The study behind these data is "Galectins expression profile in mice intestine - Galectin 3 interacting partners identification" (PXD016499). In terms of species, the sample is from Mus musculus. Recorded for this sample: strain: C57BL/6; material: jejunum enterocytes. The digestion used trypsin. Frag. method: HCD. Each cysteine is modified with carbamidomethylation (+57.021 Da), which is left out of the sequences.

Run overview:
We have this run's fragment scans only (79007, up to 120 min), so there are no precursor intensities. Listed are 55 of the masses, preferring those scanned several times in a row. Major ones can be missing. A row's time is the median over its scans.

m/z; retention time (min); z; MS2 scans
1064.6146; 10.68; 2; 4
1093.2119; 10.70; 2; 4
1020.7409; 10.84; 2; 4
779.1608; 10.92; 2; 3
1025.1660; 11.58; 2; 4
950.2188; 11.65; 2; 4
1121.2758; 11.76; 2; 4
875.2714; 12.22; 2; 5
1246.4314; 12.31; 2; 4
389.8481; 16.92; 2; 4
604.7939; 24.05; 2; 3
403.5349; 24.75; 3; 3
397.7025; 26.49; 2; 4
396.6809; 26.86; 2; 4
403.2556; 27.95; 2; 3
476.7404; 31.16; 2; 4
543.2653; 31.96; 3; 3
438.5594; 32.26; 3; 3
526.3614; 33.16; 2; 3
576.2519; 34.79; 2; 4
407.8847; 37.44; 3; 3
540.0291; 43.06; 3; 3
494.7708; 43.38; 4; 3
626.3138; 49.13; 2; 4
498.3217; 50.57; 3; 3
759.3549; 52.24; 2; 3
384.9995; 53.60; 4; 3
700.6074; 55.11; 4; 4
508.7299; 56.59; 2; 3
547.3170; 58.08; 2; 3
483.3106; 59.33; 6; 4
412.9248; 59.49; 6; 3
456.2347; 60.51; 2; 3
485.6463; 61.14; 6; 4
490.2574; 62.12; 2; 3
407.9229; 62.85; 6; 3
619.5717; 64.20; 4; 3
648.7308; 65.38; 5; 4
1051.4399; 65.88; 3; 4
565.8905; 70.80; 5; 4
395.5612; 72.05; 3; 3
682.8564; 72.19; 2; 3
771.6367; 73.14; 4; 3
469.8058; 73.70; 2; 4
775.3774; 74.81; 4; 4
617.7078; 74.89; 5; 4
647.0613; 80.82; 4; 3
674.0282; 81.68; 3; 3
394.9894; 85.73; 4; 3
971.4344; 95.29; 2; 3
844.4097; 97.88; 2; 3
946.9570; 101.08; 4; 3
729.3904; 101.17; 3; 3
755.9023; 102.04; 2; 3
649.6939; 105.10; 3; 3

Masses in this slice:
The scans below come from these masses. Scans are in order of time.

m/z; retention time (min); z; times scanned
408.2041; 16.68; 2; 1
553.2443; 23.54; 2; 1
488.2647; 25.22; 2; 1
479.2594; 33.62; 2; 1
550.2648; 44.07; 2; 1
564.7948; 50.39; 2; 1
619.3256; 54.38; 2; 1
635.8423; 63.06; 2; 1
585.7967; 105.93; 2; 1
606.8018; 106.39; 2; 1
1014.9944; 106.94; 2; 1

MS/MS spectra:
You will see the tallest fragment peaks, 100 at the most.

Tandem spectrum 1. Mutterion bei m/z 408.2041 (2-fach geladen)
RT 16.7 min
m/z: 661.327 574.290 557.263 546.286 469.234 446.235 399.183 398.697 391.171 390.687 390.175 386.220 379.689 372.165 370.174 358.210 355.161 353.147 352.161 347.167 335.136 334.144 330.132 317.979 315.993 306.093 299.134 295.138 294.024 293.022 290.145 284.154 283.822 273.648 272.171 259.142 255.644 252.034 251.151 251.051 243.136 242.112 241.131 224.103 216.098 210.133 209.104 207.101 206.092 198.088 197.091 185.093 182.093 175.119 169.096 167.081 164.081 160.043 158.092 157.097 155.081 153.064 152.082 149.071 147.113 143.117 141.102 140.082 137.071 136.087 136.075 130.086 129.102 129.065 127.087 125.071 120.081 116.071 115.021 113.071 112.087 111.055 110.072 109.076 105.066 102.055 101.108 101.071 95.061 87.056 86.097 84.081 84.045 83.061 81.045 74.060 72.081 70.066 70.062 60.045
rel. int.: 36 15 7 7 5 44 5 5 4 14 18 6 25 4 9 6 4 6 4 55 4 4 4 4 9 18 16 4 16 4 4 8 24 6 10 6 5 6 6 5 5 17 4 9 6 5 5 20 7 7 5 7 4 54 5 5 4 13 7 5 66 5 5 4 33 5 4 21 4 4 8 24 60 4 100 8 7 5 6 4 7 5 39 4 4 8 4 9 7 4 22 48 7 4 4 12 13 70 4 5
Peptide call: GPSQVGDR (0.99)
Fragment matches: 60.045 is imm. S | 70.066 is imm. P | 72.081 is imm. V | 84.045 is imm. Q-NH3 | 101.071 is imm. Q | 112.087 is imm. R-NH3 | 127.087 is a_2+ | 129.102 is internal VG-CO | 137.071 is b_2-H2O+ | 155.081 is b_2+ | 157.097 is internal VG | 158.092 is y_1-NH3+ | 167.081 is internal PS-H2O | 175.119 is y_1+ | 185.093 is internal PS | 198.088 is internal SQ-H2O | 216.098 is internal SQ | 224.103 is b_3-H2O+ | 242.112 is b_3+ | 290.145 is y_2+ | 347.167 is y_3+ | 352.161 is b_4-H2O+ | 353.147 is b_4-NH3+ | 370.174 is b_4+ | 379.689 is y_7++ | 446.235 is y_4+ | 469.234 is b_5+ | 557.263 is y_5-NH3+ | 574.290 is y_5+ | 661.327 is y_6+

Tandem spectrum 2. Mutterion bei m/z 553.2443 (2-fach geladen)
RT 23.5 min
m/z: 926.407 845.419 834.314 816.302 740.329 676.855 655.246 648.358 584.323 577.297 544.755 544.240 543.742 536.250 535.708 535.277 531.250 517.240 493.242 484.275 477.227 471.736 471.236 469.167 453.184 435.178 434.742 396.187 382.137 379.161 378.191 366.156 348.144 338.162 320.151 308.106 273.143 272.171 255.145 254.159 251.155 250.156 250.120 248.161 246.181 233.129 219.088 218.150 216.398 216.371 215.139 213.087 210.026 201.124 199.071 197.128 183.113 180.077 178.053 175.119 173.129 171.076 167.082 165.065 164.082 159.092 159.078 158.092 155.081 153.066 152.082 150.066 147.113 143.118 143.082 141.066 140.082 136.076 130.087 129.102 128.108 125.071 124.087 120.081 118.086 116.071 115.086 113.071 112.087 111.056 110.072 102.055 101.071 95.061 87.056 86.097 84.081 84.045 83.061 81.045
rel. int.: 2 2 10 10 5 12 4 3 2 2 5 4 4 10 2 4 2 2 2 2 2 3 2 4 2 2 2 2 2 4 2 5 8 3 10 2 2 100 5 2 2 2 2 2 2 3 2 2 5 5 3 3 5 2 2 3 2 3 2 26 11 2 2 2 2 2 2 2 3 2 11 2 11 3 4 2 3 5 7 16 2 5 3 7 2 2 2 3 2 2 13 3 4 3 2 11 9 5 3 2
Peptide call: (+42.01)-HWSHEDPR (0.90)
Fragment matches: 84.045 is imm. E-H2O | 102.055 is imm. E | 110.072 is imm. H | 112.087 is imm. R-NH3 | 152.082 is a_1+ | 158.092 is y_1-NH3+ | 159.092 is imm. W | 175.119 is y_1+ | 180.077 is b_1+ | 213.087 is internal DP | 254.159 is y_2-H2O+ | 255.145 is y_2-NH3+ | 272.171 is y_2+ | 338.162 is a_2+ | 348.144 is b_2-H2O+ | 366.156 is b_2+ | 382.137 is internal HED | 435.178 is b_3-H2O+ | 453.184 is b_3+ | 469.167 is internal SHED | 544.240 is p-H2O++ | 740.329 is y_6+ | 816.302 is b_6-H2O+ | 834.314 is b_6+ | 926.407 is y_7+

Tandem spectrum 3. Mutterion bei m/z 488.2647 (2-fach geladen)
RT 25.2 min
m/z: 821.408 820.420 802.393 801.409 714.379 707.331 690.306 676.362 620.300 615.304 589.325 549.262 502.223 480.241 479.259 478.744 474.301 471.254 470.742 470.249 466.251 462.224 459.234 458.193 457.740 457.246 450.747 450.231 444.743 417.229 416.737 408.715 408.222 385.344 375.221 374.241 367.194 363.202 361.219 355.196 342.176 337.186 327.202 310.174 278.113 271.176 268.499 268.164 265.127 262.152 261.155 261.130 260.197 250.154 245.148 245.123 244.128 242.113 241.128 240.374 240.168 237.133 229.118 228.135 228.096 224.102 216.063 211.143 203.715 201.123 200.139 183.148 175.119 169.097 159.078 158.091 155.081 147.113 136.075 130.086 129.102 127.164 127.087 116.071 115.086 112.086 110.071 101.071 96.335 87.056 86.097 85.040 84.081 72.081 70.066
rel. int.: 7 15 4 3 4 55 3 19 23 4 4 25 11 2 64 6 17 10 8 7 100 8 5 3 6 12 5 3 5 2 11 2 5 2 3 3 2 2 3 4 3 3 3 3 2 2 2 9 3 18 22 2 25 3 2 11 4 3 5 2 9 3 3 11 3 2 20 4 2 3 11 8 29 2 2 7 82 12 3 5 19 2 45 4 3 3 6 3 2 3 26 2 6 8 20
Peptide call: (+42.01)-TRSDIVSR (0.80); or none of these (0.20)
Fragment matches: 72.081 is imm. V | 86.097 is imm. L/I | 112.086 is imm. R-NH3 | 116.071 is a_1+ | 158.091 is y_1-NH3+ | 175.119 is y_1+ | 245.123 is y_2-NH3+ | 262.152 is y_2+ | 361.219 is y_3+ | 408.222 is y_7-NH3++ | 416.737 is y_7++ | 474.301 is y_4+ | 479.259 is p-H2O++ | 502.223 is b_4+ | 589.325 is y_5+ | 615.304 is b_5+ | 676.362 is y_6+ | 714.379 is b_6+ | 801.409 is b_7+

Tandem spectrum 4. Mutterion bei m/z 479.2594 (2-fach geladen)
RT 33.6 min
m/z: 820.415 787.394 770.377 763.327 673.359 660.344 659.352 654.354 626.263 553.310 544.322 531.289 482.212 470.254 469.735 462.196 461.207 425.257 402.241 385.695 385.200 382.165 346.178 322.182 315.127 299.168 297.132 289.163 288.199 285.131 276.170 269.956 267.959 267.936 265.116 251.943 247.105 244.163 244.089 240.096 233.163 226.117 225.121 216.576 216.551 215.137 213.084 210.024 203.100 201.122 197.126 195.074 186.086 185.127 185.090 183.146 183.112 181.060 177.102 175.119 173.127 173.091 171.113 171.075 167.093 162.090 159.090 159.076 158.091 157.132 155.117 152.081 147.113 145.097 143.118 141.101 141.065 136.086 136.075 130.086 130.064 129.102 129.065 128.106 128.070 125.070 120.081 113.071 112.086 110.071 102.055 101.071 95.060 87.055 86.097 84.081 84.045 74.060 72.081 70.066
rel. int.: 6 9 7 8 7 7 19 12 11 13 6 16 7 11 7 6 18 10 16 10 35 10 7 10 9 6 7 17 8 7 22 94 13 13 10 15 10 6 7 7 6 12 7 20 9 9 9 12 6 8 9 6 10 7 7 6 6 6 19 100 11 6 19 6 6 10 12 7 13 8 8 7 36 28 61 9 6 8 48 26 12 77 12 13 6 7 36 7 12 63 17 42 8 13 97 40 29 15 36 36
Peptide call: GLQQELNR (0.99)
Fragment matches: 84.045 is imm. E-H2O | 86.097 is imm. L/I | 87.055 is imm. N | 101.071 is imm. Q | 102.055 is imm. E | 112.086 is imm. R-NH3 | 143.118 is a_2+ | 158.091 is y_1-NH3+ | 171.113 is b_2+ | 175.119 is y_1+ | 289.163 is y_2+ | 299.168 is b_3+ | 385.200 is y_6-H2O++ | 385.695 is y_6-NH3++ | 402.241 is y_3+ | 470.254 is p-H2O++ | 531.289 is y_4+ | 659.352 is y_5+ | 770.377 is y_6-NH3+ | 787.394 is y_6+

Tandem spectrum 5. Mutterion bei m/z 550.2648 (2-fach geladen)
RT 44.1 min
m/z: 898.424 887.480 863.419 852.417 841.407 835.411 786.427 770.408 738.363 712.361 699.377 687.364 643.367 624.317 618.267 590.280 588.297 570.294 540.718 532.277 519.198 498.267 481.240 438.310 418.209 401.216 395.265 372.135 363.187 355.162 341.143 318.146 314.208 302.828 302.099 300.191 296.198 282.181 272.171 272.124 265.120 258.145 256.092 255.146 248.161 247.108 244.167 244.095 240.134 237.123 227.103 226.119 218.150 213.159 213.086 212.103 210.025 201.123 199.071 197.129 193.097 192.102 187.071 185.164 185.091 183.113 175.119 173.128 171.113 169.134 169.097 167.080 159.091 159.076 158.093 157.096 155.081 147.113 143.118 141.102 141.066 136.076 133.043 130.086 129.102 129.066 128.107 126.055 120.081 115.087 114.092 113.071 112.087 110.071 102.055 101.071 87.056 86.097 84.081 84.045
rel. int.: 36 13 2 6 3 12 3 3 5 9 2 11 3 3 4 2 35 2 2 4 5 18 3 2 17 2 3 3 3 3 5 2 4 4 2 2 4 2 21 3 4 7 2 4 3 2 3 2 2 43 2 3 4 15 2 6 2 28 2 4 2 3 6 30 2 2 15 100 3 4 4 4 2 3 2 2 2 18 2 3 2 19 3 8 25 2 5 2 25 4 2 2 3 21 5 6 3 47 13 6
Peptide call: TYPNCFVAK (0.95)
Fragment matches: 84.081 is imm. K-NH3 | 87.056 is imm. N | 120.081 is imm. F | 129.102 is y_1-H2O+ | 130.086 is y_1-NH3+ | 133.043 is imm. C(cam) | 136.076 is imm. Y | 147.113 is y_1+ | 201.123 is y_2-NH3+ | 218.150 is y_2+ | 237.123 is a_2+ | 247.108 is b_2-H2O+ | 265.120 is b_2+ | 300.191 is y_3-NH3+ | 372.135 is internal PNC | 418.209 is y_7++ | 519.198 is internal PNCF | 618.267 is internal PNCFV | 624.317 is y_5+ | 738.363 is y_6+ | 835.411 is y_7+
Further peaks fit a co-eluting peptide: IVTVVPQDTK (2+, m/z 550.32): 213.159 is b_2+ | 248.161 is y_2+ | 314.208 is b_3+ | 363.187 is y_3+ | 588.297 is y_5+ | 687.364 is y_6+ | 887.480 is y_8+

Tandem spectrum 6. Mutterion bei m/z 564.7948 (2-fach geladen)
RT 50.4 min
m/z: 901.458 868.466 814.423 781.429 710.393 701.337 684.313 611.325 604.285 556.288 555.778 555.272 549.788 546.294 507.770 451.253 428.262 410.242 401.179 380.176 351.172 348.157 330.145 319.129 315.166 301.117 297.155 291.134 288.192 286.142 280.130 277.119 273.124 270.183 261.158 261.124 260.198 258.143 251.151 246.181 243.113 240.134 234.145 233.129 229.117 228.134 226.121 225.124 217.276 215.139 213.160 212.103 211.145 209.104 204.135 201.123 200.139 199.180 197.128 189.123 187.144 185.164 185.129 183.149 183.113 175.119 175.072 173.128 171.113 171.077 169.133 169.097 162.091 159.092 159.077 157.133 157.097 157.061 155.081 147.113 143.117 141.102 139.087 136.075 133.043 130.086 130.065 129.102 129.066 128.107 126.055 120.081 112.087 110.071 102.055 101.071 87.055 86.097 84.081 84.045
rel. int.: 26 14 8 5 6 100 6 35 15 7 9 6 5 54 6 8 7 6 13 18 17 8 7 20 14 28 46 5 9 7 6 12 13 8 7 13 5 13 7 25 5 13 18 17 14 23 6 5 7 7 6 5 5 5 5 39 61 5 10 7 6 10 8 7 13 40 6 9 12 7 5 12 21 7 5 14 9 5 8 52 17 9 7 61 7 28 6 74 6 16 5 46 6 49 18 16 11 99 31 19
Peptide call: no peptide assigned

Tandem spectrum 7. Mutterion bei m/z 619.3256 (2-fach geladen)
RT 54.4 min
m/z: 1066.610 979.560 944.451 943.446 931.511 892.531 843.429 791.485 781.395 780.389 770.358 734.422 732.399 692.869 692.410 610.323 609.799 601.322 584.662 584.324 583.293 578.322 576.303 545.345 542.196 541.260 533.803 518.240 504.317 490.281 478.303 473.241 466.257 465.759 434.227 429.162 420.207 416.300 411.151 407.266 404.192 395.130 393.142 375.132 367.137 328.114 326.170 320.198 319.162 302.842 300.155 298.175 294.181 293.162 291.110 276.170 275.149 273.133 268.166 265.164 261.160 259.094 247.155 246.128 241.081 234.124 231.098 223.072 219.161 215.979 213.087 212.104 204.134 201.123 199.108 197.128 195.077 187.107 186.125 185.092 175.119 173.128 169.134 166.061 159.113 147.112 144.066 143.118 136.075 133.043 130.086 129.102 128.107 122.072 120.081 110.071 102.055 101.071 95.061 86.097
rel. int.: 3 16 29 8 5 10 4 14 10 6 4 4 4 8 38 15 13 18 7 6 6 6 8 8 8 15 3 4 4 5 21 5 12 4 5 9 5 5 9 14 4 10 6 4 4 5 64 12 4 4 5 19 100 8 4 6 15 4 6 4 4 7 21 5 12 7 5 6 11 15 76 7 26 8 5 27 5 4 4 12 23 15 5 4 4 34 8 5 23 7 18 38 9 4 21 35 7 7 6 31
Peptide call: (+42.01)-ESSTVFELKR (0.70); or none of these (0.30)
Fragment matches: 86.097 is imm. L/I | 102.055 is imm. E | 120.081 is imm. F | 144.066 is a_1+ | 175.119 is y_1+ | 231.098 is a_2+ | 241.081 is b_2-H2O+ | 259.094 is b_2+ | 328.114 is b_3-H2O+ | 416.300 is y_3+ | 429.162 is b_4-H2O+ | 490.281 is y_8++ | 533.803 is y_9++ | 545.345 is y_4+ | 610.323 is p-H2O++ | 692.410 is y_5+ | 791.485 is y_6+ | 892.531 is y_7+ | 979.560 is y_8+ | 1066.610 is y_9+

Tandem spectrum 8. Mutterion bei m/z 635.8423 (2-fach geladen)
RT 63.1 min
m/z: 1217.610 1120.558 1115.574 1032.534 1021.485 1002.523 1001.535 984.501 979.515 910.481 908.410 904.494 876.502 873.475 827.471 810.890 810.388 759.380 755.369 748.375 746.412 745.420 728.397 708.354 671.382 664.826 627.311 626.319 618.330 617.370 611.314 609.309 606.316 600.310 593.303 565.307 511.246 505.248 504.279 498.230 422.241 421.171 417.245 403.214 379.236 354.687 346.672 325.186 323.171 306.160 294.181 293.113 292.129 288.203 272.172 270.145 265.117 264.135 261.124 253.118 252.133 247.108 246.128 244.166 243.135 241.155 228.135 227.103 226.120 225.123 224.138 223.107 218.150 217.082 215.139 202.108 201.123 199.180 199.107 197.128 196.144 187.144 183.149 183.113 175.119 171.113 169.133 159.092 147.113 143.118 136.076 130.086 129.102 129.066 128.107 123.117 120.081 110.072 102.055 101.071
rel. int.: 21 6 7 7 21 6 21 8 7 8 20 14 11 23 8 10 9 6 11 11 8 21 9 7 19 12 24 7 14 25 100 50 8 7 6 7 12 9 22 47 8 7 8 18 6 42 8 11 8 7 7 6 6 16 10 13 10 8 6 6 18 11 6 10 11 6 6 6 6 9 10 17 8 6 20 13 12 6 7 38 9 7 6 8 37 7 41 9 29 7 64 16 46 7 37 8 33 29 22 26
Peptide call: (+42.01)-LNQQQLSELR (0.80); or none of these (0.20)
Fragment matches: 101.071 is imm. Q | 102.055 is imm. E | 128.107 is a_1+ | 175.119 is y_1+ | 252.133 is b_2-H2O+ | 253.118 is b_2-NH3+ | 270.145 is b_2+ | 288.203 is y_2+ | 417.245 is y_3+ | 504.279 is y_4+ | 728.397 is y_6-NH3+ | 745.420 is y_6+ | 873.475 is y_7+ | 984.501 is y_8-NH3+ | 1001.535 is y_8+ | 1115.574 is y_9+

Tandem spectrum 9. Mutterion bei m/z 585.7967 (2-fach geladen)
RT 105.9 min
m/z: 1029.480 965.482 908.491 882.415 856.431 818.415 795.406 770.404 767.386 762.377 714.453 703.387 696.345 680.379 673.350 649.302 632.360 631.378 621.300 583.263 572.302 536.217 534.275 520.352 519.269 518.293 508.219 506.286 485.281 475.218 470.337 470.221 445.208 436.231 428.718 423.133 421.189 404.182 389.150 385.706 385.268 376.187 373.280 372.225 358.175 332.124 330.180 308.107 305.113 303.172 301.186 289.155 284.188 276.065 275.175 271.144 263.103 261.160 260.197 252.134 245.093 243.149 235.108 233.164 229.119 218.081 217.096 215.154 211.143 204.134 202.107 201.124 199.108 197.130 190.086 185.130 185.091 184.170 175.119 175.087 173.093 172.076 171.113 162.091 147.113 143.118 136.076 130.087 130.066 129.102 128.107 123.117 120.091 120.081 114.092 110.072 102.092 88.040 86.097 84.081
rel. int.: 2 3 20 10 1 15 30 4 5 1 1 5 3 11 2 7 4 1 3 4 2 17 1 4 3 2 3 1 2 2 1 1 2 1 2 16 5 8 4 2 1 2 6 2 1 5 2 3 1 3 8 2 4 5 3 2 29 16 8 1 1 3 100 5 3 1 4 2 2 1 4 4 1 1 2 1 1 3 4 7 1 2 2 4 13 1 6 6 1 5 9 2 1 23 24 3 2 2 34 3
Peptide call: DFIDCFLIK (0.99)
Fragment matches: 84.081 is imm. K-NH3 | 86.097 is imm. L/I | 88.040 is a_1+ | 120.081 is imm. F | 129.102 is y_1-H2O+ | 130.087 is y_1-NH3+ | 147.113 is y_1+ | 201.124 is internal ID-CO | 229.119 is internal ID | 233.164 is internal FI-CO | 235.108 is a_2+ | 245.093 is b_2-H2O+ | 260.197 is y_2+ | 261.160 is internal FI | 263.103 is b_2+ | 276.065 is internal DC | 308.107 is internal CF | 358.175 is b_3-H2O+ | 373.280 is y_3+ | 376.187 is b_3+ | 389.150 is internal IDC | 421.189 is internal CFL | 423.133 is internal DCF | 520.352 is y_4+ | 534.275 is internal CFLI | 536.217 is internal FIDC | 680.379 is y_5+ | 795.406 is y_6+ | 908.491 is y_7+

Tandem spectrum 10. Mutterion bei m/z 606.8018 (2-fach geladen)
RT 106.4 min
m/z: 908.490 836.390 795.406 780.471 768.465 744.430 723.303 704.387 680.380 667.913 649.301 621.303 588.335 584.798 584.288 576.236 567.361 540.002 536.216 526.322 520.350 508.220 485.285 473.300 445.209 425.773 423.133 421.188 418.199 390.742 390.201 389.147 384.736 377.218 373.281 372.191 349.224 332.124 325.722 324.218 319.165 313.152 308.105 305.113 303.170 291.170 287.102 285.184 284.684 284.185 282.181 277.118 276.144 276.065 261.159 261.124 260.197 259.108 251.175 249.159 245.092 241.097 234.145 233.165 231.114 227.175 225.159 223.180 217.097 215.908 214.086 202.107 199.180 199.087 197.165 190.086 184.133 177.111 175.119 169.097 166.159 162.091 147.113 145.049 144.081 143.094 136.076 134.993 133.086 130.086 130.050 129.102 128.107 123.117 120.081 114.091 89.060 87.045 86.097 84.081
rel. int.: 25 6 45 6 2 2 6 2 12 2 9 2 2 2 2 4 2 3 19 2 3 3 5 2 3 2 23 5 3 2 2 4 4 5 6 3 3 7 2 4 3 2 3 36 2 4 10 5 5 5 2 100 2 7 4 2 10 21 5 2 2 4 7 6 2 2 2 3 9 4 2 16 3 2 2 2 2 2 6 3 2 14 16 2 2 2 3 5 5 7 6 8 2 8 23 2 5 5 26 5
Compared with scan 9, this peptide measures about 42.01 Da heavier. The peaks in common include that scan's y_1+, y_2+, y_3+, y_4+, y_5+, y_6+ and y_7+. Shifted by that mass: scan 9's b_2+ to 305.113, b_3+ to 418.199.
Peptide call: (+42.01)-DFIDCFLIK (0.65); or none of these (0.35)
Fragment matches: 84.081 is imm. K-NH3 | 86.097 is imm. L/I | 120.081 is imm. F | 129.102 is y_1-H2O+ | 130.050 is a_1+ | 130.086 is y_1-NH3+ | 147.113 is y_1+ | 199.180 is internal LI-CO | 227.175 is internal LI | 233.165 is internal FI-CO | 260.197 is y_2+ | 261.159 is internal FI | 276.065 is internal DC | 277.118 is a_2+ | 287.102 is b_2-H2O+ | 305.113 is b_2+ | 308.105 is internal CF | 373.281 is y_3+ | 389.147 is internal IDC | 390.201 is a_3+ | 418.199 is b_3+ | 421.188 is internal CFL | 423.133 is internal DCF | 520.350 is y_4+ | 536.216 is internal FIDC | 680.380 is y_5+ | 795.406 is y_6+ | 908.490 is y_7+

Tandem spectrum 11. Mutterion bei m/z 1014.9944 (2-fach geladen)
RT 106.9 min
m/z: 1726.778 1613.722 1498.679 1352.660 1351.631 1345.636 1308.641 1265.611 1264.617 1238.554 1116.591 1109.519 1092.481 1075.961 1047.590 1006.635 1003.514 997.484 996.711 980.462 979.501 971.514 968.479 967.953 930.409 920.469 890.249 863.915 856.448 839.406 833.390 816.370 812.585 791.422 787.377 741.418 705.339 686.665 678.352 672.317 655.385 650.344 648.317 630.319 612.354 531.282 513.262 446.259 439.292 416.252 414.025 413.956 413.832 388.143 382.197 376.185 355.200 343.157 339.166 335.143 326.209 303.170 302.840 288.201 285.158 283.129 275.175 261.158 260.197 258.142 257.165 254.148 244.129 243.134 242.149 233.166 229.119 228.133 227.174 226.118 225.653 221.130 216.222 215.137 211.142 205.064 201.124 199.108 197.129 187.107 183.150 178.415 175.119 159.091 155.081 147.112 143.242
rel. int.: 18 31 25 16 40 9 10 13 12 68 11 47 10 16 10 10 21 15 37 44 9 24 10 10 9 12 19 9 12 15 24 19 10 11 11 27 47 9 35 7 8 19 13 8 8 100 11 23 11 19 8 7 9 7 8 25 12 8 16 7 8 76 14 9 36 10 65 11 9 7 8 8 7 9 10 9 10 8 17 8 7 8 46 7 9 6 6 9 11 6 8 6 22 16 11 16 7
Peptide call: (+42.01)-LFLDFLEEFQGSDGEIK (0.85); or none of these (0.15)
Fragment matches: 147.112 is y_1+ | 201.124 is internal LD-CO | 215.137 is internal LE-CO | 229.119 is internal LD | 233.166 is internal FL-CO | 243.134 is internal LE | 260.197 is y_2+ | 261.158 is internal FL | 275.175 is a_2+ | 285.158 is b_2-H2O+ | 303.170 is b_2+ | 376.185 is internal FLD | 388.143 is internal QGSD | 416.252 is b_3+ | 446.259 is y_4+ | 513.262 is b_4-H2O+ | 531.282 is b_4+ | 630.319 is y_6-H2O+ | 648.317 is y_6+ | 678.352 is b_5+ | 705.339 is y_7+ | 791.422 is b_6+ | 816.370 is y_8-NH3+ | 833.390 is y_8+ | 863.915 is y_15++ | 920.469 is b_7+ | 980.462 is y_9+ | 1092.481 is y_10-NH3+ | 1109.519 is y_10+ | 1238.554 is y_11+ | 1351.631 is y_12+ | 1498.679 is y_13+ | 1613.722 is y_14+

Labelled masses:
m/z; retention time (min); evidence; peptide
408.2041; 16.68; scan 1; GPSQVGDR
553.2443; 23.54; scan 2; (+42.01)-HWSHEDPR
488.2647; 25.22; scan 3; (+42.01)-TRSDIVSR (uncertain)
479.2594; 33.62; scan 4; GLQQELNR
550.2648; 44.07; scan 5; TYPNCFVAK
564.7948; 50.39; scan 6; not assigned
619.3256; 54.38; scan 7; (+42.01)-ESSTVFELKR (uncertain)
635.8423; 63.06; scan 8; (+42.01)-LNQQQLSELR (uncertain)
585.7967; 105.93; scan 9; DFIDCFLIK
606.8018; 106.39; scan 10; (+42.01)-DFIDCFLIK (uncertain)
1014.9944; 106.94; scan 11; (+42.01)-LFLDFLEEFQGSDGEIK